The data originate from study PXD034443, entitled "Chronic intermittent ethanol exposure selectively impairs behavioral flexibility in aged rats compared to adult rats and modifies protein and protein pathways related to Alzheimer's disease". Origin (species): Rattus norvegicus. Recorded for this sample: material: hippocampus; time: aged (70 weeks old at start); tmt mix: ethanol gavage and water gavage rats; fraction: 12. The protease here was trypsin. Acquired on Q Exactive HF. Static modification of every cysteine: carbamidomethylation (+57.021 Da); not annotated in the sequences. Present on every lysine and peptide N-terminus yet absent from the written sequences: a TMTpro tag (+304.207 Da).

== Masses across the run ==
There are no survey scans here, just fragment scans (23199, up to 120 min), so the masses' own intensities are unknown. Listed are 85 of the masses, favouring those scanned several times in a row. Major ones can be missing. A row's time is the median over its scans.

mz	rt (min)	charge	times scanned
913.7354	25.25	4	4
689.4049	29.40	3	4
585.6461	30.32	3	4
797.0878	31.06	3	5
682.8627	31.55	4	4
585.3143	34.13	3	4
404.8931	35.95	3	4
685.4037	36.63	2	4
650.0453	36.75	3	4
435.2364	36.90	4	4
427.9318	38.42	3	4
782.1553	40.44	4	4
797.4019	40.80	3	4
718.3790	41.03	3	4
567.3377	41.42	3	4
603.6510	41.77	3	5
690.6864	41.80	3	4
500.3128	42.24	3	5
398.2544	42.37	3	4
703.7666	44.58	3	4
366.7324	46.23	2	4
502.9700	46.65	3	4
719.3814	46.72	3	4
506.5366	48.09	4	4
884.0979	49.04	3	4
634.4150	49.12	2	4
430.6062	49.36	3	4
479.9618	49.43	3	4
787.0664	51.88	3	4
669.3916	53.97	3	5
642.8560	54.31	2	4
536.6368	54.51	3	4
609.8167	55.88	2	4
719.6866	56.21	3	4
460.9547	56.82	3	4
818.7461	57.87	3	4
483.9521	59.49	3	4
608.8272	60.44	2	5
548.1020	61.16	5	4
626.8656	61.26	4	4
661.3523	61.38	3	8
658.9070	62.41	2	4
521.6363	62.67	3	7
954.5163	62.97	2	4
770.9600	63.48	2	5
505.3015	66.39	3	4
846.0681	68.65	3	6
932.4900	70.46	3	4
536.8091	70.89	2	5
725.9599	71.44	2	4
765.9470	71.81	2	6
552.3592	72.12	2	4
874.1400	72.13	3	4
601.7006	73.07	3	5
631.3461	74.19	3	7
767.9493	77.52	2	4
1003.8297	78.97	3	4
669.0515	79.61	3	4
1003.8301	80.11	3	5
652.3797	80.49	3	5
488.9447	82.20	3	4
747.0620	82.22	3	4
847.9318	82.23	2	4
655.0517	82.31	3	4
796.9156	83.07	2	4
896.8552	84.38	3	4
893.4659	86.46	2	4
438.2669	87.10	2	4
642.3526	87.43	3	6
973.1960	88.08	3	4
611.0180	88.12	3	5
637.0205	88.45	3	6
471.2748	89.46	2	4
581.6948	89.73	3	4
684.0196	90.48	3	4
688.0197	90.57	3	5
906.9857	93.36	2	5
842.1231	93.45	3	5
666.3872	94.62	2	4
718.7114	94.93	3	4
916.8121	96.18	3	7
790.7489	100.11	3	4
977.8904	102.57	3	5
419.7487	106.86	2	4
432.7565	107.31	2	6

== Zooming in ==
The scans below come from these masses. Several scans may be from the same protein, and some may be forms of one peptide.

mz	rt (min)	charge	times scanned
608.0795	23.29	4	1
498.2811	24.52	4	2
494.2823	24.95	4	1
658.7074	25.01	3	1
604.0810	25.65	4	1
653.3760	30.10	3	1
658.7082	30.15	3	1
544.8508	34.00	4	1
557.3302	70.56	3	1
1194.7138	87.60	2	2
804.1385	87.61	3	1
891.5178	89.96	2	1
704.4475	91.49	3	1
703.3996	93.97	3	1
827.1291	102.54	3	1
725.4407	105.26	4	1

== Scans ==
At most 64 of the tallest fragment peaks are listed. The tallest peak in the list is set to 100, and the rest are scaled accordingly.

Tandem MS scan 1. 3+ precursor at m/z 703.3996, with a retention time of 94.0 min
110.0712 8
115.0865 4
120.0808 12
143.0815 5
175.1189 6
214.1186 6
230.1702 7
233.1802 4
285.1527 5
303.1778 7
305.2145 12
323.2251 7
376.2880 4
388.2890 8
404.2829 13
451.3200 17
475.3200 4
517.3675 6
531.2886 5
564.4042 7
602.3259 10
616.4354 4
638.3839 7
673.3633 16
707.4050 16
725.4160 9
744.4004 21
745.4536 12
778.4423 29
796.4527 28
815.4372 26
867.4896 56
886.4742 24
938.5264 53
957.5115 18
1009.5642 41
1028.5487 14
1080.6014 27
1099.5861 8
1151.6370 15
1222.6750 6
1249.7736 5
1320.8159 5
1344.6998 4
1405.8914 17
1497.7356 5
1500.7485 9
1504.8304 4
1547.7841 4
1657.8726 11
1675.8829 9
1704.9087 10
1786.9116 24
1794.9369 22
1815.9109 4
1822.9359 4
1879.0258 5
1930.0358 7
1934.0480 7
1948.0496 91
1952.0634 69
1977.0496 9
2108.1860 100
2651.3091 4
Explained peaks: none
Top candidate: no confident match

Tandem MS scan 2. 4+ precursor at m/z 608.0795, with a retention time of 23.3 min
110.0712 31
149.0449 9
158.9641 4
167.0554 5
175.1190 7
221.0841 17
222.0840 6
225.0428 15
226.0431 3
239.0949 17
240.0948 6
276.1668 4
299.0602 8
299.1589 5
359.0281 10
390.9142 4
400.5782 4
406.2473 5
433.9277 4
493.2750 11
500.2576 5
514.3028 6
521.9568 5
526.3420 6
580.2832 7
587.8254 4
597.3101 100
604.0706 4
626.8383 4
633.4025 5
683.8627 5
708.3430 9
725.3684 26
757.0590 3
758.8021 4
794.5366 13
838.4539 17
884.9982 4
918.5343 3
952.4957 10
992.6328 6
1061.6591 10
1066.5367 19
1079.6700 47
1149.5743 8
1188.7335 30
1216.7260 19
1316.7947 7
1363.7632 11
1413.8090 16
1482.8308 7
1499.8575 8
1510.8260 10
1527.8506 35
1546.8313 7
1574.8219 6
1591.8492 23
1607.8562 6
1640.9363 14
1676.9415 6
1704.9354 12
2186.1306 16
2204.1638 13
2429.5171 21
Explained peaks:
y1 +R	175.1190
y2 +T	276.1668
y4 +SH	500.2576
y5 +P	597.3101
y5^2+	299.1589
y6 +Q	725.3684
y7 +L	838.4539
y8 +N	952.4957
y9 +N	1066.5367
b2 +GK	794.5366
b4 +PT	992.6328
b5 +S	1079.6700
b6 +H	1216.7260
b6^3+	406.2473
b7 +M[Oxidation]	1363.7632
b8^3+ +N	493.2750
b9 +N	1591.8492
b10 +L	1704.9354
y5-17	580.2832
y6-17	708.3430
y10-64	1149.5743
b5-18	1061.6591
b8-64	1413.8090
b9-64	1527.8506
b9-17	1574.8219
b10-64	1640.9363
a6	1188.7335
a10	1676.9415
imm H	110.0712
Top candidate: GKPTSHM[Oxidation]NNLQPSHTR [confident]

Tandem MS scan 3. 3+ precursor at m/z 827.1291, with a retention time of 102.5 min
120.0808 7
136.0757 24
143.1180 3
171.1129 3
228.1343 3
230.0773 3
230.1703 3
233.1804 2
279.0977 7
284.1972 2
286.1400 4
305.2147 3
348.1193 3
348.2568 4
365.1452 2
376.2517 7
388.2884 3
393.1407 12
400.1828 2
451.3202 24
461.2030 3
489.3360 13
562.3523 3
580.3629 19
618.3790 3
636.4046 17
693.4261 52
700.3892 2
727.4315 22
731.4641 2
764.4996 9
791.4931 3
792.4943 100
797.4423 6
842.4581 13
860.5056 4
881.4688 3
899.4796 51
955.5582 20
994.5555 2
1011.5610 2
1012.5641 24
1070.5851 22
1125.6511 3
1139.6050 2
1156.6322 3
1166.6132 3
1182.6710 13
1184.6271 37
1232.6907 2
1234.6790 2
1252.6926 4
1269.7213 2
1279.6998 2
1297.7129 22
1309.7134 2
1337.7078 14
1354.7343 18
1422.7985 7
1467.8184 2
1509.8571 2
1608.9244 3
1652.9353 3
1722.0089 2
Explained peaks:
y1 +K	451.3202
y2 +E	580.3629
y3 +F	727.4315
y4 +D	842.4581
y5 +G	899.4796
y6 +L	1012.5641
y7 +I	1125.6511
y8 +G	1182.6710
b1 +A	376.2517
b2 +L	489.3360
b3 +F	636.4046
b4 +G	693.4261
b5 +V	792.4943
b6 +Y	955.5582
b7 +D	1070.5851
b8 +N	1184.6271
b9 +I	1297.7129
b10 +G	1354.7343
b11 +I	1467.8184
y2-18	562.3523
y5-18	881.4688
y6-18	994.5555
b8-18	1166.6132
b9-18	1279.6998
b10-17	1337.7078
a1	348.2568
a5	764.4996
a8	1156.6322
a9	1269.7213
internal IG-28	143.1180
internal IG	171.1129
internal NI	228.1343
internal DN	230.0773
internal YD	279.0977
internal IGI	284.1972
internal LGD	286.1400
internal YDN	393.1407
internal DNIG	400.1828
imm F	120.0808
imm Y	136.0757
cleaved tag	305.2147
Top candidate: ALFGVYDNIGILGDFEK [confident]

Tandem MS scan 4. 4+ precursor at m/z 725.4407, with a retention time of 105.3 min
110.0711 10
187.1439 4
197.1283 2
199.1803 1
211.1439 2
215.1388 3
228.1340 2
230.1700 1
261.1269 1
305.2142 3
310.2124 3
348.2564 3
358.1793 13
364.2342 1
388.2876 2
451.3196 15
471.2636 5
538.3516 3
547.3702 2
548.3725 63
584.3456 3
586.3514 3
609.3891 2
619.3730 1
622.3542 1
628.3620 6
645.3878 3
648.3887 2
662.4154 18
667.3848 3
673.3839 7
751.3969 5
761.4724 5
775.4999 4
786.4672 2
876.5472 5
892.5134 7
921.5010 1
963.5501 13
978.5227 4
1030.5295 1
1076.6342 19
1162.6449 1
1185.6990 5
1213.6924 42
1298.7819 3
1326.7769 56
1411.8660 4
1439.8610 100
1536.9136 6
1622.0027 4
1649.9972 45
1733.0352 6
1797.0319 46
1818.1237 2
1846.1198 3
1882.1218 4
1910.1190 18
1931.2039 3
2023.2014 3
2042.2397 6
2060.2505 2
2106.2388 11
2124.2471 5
Explained peaks:
y1 +K	451.3196
y2 +P	548.3725
y3 +N	662.4154
y4 +I	775.4999
y5 +T	876.5472
b3 +ELT	648.3887
b4 +L	761.4724
b5 +M	892.5134
b6 +A	963.5501
b7 +L	1076.6342
b8 +H	1213.6924
b9 +I	1326.7769
b10 +I	1439.8610
b11 +P	1536.9136
b12 +L	1649.9972
b13 +M[Oxidation]	1797.0319
b14 +L	1910.1190
b15 +L	2023.2014
b16 +T	2124.2471
y3-17	645.3878
b13-64	1733.0352
b14-64	1846.1198
b16-64	2060.2505
b16-18	2106.2388
a8	1185.6990
a9	1298.7819
a10	1411.8660
a12	1622.0027
a14	1882.1218
internal LT-28	187.1439
internal LT-18	197.1283
internal IP	211.1439
internal LT	215.1388
internal IN	228.1340
internal LM[Oxidation]	261.1269
internal PLM[Oxidation]	358.1793
internal LHI	364.2342
internal IPLM[Oxidation]	471.2636
internal PLM[Oxidation]LL	584.3456
imm H	110.0711
cleaved tag	305.2142
Top candidate: ELTLMALHIIPLM[Oxidation]LLTINPK [confident]

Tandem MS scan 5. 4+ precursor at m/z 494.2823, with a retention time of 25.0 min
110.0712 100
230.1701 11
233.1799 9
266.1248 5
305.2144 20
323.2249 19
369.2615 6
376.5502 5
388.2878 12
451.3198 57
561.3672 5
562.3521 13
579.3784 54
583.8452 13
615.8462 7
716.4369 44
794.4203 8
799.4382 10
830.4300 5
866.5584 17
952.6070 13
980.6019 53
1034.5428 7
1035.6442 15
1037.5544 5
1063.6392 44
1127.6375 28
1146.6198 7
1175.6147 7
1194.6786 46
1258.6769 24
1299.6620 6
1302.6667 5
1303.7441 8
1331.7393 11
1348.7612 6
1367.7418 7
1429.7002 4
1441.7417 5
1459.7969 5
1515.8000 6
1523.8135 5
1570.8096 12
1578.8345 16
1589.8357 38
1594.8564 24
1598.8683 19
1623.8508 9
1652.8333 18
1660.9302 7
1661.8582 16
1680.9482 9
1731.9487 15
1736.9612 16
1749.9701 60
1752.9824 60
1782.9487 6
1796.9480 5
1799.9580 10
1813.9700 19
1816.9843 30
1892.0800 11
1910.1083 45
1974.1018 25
Explained peaks:
y1 +K	451.3198
y2 +Q	579.3784
y3 +H	716.4369
b1^2+ +K	369.2615
b2 +E	866.5584
b3 +N	980.6019
b4 +M[Oxidation]	1127.6375
b5 +M	1258.6769
y2-18	561.3672
y2-17	562.3521
b4-64	1063.6392
b5-64	1194.6786
b6-64	1331.7393
b7-64	1459.7969
a3	952.6070
precursor	1974.1018
imm H	110.0712
cleaved tag	305.2144
Top candidate: KENM[Oxidation]MHQK [probable]; else KENMM[Oxidation]HQK [unlikely]
The doubt is over which residue is modified.

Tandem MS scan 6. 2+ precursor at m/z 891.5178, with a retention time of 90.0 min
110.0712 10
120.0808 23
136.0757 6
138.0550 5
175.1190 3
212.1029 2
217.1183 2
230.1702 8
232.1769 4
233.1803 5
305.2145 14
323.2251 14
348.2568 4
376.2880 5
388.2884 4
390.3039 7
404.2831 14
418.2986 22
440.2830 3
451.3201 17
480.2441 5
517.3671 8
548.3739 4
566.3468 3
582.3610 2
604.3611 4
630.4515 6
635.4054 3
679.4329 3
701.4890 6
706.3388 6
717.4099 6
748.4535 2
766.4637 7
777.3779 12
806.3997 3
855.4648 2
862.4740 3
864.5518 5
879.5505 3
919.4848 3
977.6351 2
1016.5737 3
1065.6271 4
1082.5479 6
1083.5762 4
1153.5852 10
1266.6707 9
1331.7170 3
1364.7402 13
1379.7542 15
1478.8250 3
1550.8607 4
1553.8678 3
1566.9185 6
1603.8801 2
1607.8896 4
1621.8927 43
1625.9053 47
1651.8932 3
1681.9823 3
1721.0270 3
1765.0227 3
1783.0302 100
Explained peaks:
y1 +K	451.3201
y2 +D	566.3468
y3 +L	679.4329
y4 +S	766.4637
y5 +L	879.5505
y6 +W	1065.6271
y9 +PSD	1364.7402
b1 +L	418.2986
b4 +PSD	717.4099
b6 +WL	1016.5737
b9 +SLD	1331.7170
y4-18	748.4535
a1	390.3039
cleaved tag	305.2145
Top candidate: LPSDWLSLDK [confident]

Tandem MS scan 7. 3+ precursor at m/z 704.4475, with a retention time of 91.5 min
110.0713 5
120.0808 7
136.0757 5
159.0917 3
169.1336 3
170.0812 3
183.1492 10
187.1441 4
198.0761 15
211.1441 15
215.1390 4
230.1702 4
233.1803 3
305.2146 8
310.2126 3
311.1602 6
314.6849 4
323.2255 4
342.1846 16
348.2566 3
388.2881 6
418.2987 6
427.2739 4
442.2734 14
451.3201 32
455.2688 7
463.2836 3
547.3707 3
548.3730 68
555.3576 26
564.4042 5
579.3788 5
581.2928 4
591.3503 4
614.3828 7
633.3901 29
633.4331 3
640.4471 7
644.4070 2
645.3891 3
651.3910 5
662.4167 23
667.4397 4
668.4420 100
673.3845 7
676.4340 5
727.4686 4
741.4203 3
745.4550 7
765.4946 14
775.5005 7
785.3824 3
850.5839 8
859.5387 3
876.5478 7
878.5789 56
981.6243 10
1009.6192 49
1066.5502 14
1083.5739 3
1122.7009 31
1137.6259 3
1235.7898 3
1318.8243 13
Against scan 4, this peptide measures about 787.41 Da lighter. Recurring here: that scan's y1, y2, y3, y4 and y5. Moved by the same mass: scan 4's b13 to 1009.6192 (b6 here), b14 to 1122.7009 (b7 here), b15 to 1235.7898 (b8 here).
Explained peaks:
y1 +K	451.3201
y2 +P	548.3730
y3 +N	662.4167
y4 +I	775.5005
y5 +T	876.5478
b1 +H	442.2734
b2 +I	555.3576
b3 +I	668.4420
b4 +P	765.4946
b5 +L	878.5789
b6 +M	1009.6192
b7 +L	1122.7009
b8 +L	1235.7898
y3-18	644.4070
y3-17	645.3891
b9-18	1318.8243
a3	640.4471
a5	850.5839
a6	981.6243
internal IP-28	183.1492
internal LT-28	187.1441
internal IP	211.1441
internal LT	215.1390
internal PLM	342.1846
internal IPLM	455.2688
imm H	110.0713
cleaved tag	305.2146
Top candidate: HIIPLMLLTINPK [confident]

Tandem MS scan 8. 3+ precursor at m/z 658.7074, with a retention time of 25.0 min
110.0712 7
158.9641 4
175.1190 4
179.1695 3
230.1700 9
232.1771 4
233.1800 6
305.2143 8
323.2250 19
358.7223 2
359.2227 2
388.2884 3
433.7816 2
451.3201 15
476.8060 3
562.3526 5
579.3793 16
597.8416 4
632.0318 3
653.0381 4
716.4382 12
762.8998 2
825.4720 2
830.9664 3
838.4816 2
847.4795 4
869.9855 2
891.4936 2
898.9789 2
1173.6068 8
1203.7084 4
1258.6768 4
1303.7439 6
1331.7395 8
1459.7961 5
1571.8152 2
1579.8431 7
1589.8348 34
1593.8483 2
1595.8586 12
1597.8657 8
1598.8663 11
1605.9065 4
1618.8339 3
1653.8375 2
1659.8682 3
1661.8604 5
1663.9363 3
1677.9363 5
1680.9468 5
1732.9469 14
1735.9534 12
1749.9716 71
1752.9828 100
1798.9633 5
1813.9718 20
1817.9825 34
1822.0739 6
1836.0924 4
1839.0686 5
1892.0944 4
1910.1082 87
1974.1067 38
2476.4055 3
The same neutral mass as scan 5, in a different charge state and at about the same time. Recurring here: scan 5's b5, y1, y2 and y3.
Explained peaks:
y1 +K	451.3201
y2 +Q	579.3793
y3 +H	716.4382
y3^2+	358.7223
y4 +M	847.4795
b2^2+ +KE	433.7816
b5 +NM[Oxidation]M	1258.6768
y2-17	562.3526
y7-64	1173.6068
b6-64	1331.7395
b7-64	1459.7961
precursor-17^3+	653.0381
precursor	1974.1067
imm H	110.0712
cleaved tag	305.2143
Top candidate: KENM[Oxidation]MHQK [probable]

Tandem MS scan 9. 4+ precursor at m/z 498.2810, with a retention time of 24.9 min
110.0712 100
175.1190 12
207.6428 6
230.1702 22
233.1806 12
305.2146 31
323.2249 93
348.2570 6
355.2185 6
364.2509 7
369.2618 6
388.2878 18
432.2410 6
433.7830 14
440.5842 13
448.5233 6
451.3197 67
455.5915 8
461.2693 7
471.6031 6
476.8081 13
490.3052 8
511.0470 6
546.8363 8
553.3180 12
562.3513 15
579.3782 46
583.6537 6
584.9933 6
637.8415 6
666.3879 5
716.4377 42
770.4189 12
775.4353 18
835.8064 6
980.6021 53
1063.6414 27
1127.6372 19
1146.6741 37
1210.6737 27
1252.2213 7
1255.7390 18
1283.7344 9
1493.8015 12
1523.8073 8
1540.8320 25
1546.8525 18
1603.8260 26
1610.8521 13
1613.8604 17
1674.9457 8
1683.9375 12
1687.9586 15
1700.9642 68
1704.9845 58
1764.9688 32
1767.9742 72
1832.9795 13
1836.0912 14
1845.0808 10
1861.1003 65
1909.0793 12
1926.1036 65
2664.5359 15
Compared with scan 8, this peptide measures about 15.99 Da heavier. Recurring here: scan 8's b2^2+, y1, y2 and y3.
Explained peaks:
y1 +K	451.3197
y2 +Q	579.3782
y3 +H	716.4377
y4^2+ +M[Oxidation]	432.2410
b1^2+ +K	369.2618
b2^2+ +E	433.7830
b3 +N	980.6021
b4 +M[Oxidation]	1127.6372
b5^2+ +M[Oxidation]	637.8415
y2-17	562.3513
b4-64	1063.6414
b5-64	1210.6737
imm H	110.0712
cleaved tag	305.2146
Top candidate: KENM[Oxidation]M[Oxidation]HQK [confident]

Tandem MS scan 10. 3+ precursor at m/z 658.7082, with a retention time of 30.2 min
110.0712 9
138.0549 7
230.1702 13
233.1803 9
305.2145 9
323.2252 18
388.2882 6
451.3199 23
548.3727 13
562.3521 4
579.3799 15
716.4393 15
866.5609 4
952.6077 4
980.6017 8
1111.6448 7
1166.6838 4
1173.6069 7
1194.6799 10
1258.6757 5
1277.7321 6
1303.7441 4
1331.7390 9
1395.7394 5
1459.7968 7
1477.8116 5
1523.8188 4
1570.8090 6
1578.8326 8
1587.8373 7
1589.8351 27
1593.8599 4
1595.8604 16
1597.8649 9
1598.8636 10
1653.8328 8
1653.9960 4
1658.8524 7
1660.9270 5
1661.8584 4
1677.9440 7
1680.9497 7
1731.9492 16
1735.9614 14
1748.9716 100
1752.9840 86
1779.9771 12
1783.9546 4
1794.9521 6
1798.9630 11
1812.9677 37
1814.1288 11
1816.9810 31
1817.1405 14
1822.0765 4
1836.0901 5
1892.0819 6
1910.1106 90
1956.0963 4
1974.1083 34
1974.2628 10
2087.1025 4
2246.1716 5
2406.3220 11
The same precursor as scan 8, but 5 min later. A modification may sit on another residue here, which would move the fragments between the two sites. The peaks in common include that scan's b5, y1, y2 and y3.
Explained peaks:
y1 +K	451.3199
y2 +Q	579.3799
y3 +H	716.4393
b2 +KE	866.5609
b3 +N	980.6017
b4 +M	1111.6448
b5 +M[Oxidation]	1258.6757
b6 +H	1395.7394
y2-17	562.3521
y7-64	1173.6069
b5-64	1194.6799
b6-64	1331.7390
b7-64	1459.7968
a3	952.6077
precursor	1974.1083
imm H	110.0712
cleaved tag	305.2145
Top candidate: KENMM[Oxidation]HQK [likely]; else KENM[Oxidation]MHQK [unlikely]
The doubt is over which residue is modified.

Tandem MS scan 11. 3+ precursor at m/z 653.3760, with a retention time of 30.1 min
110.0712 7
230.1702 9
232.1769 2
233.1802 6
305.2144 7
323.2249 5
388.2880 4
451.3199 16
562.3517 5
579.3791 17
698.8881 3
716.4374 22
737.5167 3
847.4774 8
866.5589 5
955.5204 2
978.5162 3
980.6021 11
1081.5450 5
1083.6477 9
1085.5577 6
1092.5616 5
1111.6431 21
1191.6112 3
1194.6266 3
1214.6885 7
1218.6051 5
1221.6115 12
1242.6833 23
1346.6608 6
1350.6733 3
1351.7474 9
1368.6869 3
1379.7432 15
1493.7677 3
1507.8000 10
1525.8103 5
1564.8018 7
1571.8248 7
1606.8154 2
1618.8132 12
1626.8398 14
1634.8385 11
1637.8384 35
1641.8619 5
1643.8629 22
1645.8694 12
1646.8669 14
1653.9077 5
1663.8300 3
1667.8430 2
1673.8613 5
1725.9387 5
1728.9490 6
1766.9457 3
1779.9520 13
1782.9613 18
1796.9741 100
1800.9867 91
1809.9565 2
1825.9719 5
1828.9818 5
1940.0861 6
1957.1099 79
Relative to scan 5, the neutral mass is about 15.99 Da lighter. Shared peaks include that scan's b2, b3, y1, y2 and y3. Shifted by that mass: that scan's b4 to 1111.6431, b5 to 1242.6833.
Explained peaks:
y1 +K	451.3199
y2 +Q	579.3791
y3 +H	716.4374
y4 +M	847.4774
y5 +M	978.5162
y6 +N	1092.5616
y7 +E	1221.6115
b1 +K	737.5167
b2 +E	866.5589
b3 +N	980.6021
b4 +M	1111.6431
b5 +M	1242.6833
b6 +H	1379.7432
b7 +Q	1507.8000
y2-17	562.3517
a4	1083.6477
a5	1214.6885
a6	1351.7474
imm H	110.0712
cleaved tag	305.2144
Top candidate: KENMMHQK [confident]

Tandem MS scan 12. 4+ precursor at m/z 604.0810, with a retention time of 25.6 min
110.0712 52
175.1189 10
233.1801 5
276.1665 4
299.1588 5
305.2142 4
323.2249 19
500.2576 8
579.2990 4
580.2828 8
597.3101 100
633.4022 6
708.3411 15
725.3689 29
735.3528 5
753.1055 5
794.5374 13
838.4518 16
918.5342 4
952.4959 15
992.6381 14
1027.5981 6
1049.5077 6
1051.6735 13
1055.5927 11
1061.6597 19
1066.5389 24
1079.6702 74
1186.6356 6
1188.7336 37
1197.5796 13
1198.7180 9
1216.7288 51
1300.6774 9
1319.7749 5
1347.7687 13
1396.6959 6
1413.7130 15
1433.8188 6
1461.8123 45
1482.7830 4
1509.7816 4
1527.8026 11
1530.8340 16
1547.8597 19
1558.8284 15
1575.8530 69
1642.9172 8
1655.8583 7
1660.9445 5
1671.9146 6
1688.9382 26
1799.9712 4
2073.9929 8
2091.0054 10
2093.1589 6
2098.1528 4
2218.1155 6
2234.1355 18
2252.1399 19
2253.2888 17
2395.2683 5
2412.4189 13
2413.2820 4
Against scan 2, this peptide measures about 15.99 Da lighter. Shared peaks include scan 2's y2, y4, y5, y5^2+, y6, y7, y8 and y9. Shifted by that mass: scan 2's b7 to 1347.7687, b9 to 1575.8530, b10 to 1688.9382.
Explained peaks:
y1 +R	175.1189
y2 +T	276.1665
y4 +SH	500.2576
y5 +P	597.3101
y5^2+	299.1588
y6 +Q	725.3689
y7 +L	838.4518
y8 +N	952.4959
y9 +N	1066.5389
y10 +M	1197.5796
b2 +GK	794.5374
b4 +PT	992.6381
b5 +S	1079.6702
b6 +H	1216.7288
b7 +M	1347.7687
b8 +N	1461.8123
b9 +N	1575.8530
b10 +L	1688.9382
y5-18	579.2990
y5-17	580.2828
y6-17	708.3411
y9-17	1049.5077
b5-18	1061.6597
b6-18	1198.7180
b9-17	1558.8284
b10-17	1671.9146
b11-17	1799.9712
a5	1051.6735
a6	1188.7336
a7	1319.7749
a8	1433.8188
a9	1547.8597
a10	1660.9445
imm H	110.0712
cleaved tag	305.2142
Top candidate: GKPTSHMNNLQPSHTR [confident]

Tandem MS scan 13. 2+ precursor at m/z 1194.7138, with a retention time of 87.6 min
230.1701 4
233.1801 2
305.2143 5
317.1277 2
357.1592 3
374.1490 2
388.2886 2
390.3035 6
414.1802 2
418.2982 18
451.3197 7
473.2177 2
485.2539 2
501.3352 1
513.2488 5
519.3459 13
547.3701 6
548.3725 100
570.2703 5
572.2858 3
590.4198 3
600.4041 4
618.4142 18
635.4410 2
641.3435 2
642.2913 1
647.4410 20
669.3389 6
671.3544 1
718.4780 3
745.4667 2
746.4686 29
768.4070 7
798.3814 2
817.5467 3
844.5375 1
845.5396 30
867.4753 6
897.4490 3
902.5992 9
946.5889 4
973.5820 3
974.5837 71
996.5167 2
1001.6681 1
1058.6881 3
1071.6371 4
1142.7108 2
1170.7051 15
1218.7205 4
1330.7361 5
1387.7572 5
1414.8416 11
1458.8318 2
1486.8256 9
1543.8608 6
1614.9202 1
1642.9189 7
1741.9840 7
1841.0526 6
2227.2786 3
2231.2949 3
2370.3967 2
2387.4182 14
Explained peaks:
y1 +K	451.3197
y2 +P	548.3725
y3 +V	647.4410
y6 +GVV	902.5992
y7 +V	1001.6681
y8 +G	1058.6881
y9 +C	1218.7205
y11 +PV	1414.8416
b1 +I	418.2982
b2 +T	519.3459
b3 +V	618.4142
b4 +Q	746.4686
b5 +V	845.5396
b6 +E	974.5837
b7 +P	1071.6371
b8 +V	1170.7051
b9 +C	1330.7361
b10 +G	1387.7572
b11 +V	1486.8256
b12 +G	1543.8608
b13 +V	1642.9189
b14 +V	1741.9840
b15 +V	1841.0526
b2-18	501.3352
b3-18	600.4041
a1	390.3035
a3	590.4198
a4	718.4780
a5	817.5467
a6	946.5889
a8	1142.7108
a11	1458.8318
a13	1614.9202
internal VCG	317.1277
internal PVC	357.1592
internal CGVG	374.1490
internal PVCG	414.1802
internal PVCGV	513.2488
internal PVCGVG	570.2703
cleaved tag	305.2143
Top candidate: ITVQVEPVCGVGVVVPK [confident]

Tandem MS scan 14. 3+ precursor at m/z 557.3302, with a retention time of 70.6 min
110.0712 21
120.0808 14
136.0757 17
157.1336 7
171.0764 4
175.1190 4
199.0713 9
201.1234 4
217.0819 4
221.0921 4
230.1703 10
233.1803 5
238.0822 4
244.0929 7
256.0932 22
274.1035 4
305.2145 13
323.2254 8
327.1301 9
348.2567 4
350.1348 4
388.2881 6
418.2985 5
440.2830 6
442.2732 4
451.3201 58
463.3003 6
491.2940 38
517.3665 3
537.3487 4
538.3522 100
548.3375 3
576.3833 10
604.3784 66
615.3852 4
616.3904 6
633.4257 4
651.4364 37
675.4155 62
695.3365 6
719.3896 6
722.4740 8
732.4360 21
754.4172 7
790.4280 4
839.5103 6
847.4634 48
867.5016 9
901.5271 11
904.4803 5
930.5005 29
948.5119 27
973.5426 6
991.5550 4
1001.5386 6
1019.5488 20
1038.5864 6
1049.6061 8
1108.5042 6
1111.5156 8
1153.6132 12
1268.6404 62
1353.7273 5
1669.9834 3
Explained peaks:
y1 +K	451.3201
y2 +S	538.3522
y3 +L	651.4364
y4 +A	722.4740
b1 +W	491.2940
b2 +I	604.3784
b3 +A	675.4155
b4 +G	732.4360
b5 +D	847.4634
b6 +T	948.5119
b7 +A	1019.5488
y3-18	633.4257
b6-18	930.5005
b7-18	1001.5386
a1	463.3003
a2	576.3833
a7	991.5550
precursor	1669.9834
internal DT-18	199.0713
internal LS	201.1234
internal DT	217.0819
internal AGD	244.0929
internal GDT-18	256.0932
internal GDT	274.1035
cleaved tag	305.2145
Top candidate: WIAGDTALSK [confident]

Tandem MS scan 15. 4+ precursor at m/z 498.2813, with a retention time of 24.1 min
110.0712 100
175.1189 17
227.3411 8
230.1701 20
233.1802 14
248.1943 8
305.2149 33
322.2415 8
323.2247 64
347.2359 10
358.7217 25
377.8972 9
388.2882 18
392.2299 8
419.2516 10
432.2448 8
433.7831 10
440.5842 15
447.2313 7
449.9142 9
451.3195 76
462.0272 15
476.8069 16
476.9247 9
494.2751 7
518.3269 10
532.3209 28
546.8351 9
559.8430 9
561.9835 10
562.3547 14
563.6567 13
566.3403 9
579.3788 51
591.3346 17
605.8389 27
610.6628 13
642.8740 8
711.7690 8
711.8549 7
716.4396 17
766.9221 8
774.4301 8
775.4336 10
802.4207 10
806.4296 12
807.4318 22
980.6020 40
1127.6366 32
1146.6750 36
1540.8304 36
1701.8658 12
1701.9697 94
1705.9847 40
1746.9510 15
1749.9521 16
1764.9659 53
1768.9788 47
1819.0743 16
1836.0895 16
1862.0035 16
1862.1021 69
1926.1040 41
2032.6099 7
The same precursor as scan 9. Recurring here: scan 9's b2^2+, b3, b4, y1, y2, y3 and y4^2+.
Explained peaks:
y1 +K	451.3195
y2 +Q	579.3788
y3 +H	716.4396
y3^2+	358.7217
y4^2+ +M[Oxidation]	432.2448
b2^2+ +KE	433.7831
b3 +N	980.6020
b4 +M[Oxidation]	1127.6366
y2-17	562.3547
imm H	110.0712
cleaved tag	305.2149
Top candidate: KENM[Oxidation]M[Oxidation]HQK [confident]

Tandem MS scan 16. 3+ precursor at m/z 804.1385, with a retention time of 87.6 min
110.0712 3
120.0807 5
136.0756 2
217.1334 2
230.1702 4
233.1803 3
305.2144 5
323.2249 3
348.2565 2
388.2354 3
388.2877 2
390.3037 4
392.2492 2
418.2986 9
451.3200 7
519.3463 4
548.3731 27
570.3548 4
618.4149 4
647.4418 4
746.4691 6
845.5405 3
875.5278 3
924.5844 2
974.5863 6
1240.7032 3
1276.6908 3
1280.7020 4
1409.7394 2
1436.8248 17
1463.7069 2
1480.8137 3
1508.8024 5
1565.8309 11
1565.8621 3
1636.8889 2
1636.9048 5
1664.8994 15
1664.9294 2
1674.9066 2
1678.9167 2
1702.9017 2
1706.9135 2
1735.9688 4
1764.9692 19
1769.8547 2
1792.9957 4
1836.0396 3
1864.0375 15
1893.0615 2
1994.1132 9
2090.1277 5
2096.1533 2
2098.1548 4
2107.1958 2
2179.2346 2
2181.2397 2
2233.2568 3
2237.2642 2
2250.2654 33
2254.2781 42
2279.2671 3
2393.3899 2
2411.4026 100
Explained peaks: none
Top candidate: no reliable match

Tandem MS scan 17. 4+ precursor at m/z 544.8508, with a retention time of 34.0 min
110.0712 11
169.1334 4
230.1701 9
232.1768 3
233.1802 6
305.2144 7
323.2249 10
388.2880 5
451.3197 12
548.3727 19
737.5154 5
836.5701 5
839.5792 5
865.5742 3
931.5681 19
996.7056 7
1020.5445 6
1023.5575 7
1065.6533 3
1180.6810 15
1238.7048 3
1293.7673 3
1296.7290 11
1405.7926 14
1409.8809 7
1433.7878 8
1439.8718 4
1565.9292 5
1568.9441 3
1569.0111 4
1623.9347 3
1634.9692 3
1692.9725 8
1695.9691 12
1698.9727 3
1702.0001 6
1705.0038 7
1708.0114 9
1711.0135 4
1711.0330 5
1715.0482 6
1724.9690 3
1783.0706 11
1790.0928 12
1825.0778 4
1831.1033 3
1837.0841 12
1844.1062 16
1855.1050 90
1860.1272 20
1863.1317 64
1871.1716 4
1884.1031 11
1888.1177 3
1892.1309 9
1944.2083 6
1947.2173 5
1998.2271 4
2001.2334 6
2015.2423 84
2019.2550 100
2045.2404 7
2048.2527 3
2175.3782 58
Explained peaks:
y1 +K	451.3197
y3 +IK	996.7056
y7	1439.8718
b1 +K	737.5154
b2 +Q	865.5742
b4 +AE	1065.6533
b5 +D	1180.6810
b6 +I	1293.7673
cleaved tag	305.2144
Top candidate: KQAEDIKK [probable]

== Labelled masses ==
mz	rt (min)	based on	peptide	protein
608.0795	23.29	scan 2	GKPTSHM[Oxidation]NNLQPSHTR	a variant or close relative of Mt-nd4
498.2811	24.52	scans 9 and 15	KENM[Oxidation]M[Oxidation]HQK	Mt-nd4
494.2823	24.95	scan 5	KENM[Oxidation]MHQK (site uncertain)	Mt-nd4
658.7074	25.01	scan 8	KENM[Oxidation]MHQK	Mt-nd4
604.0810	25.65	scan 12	GKPTSHMNNLQPSHTR	a variant or close relative of Mt-nd4
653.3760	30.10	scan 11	KENMMHQK	Mt-nd4
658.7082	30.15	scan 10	KENMM[Oxidation]HQK (site uncertain)	Mt-nd4
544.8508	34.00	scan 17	KQAEDIKK	Camk1d
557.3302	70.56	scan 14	WIAGDTALSK	Camk1d
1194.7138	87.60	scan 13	ITVQVEPVCGVGVVVPK	Pip5k1c
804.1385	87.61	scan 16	unknown	-
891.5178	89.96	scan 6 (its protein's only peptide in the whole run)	LPSDWLSLDK	Rusc2 (rests on one peptide)
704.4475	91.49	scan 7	HIIPLMLLTINPK	Mt-nd4
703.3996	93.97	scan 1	unknown	-
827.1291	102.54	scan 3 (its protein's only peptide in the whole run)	ALFGVYDNIGILGDFEK	Mrpl51 (rests on one peptide)
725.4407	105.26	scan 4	ELTLMALHIIPLM[Oxidation]LLTINPK	Mt-nd4

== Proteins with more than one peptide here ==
- Scans 2, 4, 5, 7, 8, 9, 10, 11, 12 and 15: 4 peptides of NADH-ubiquinone oxidoreductase chain 4 (Mt-nd4, P05508) or of its close relatives.
- Scans 14 and 17: 2 peptides of calcium/calmodulin-dependent protein kinase (Camk1d, A6JLY7). These scans cover residues 14-21 and 278-287 of its 385 residues.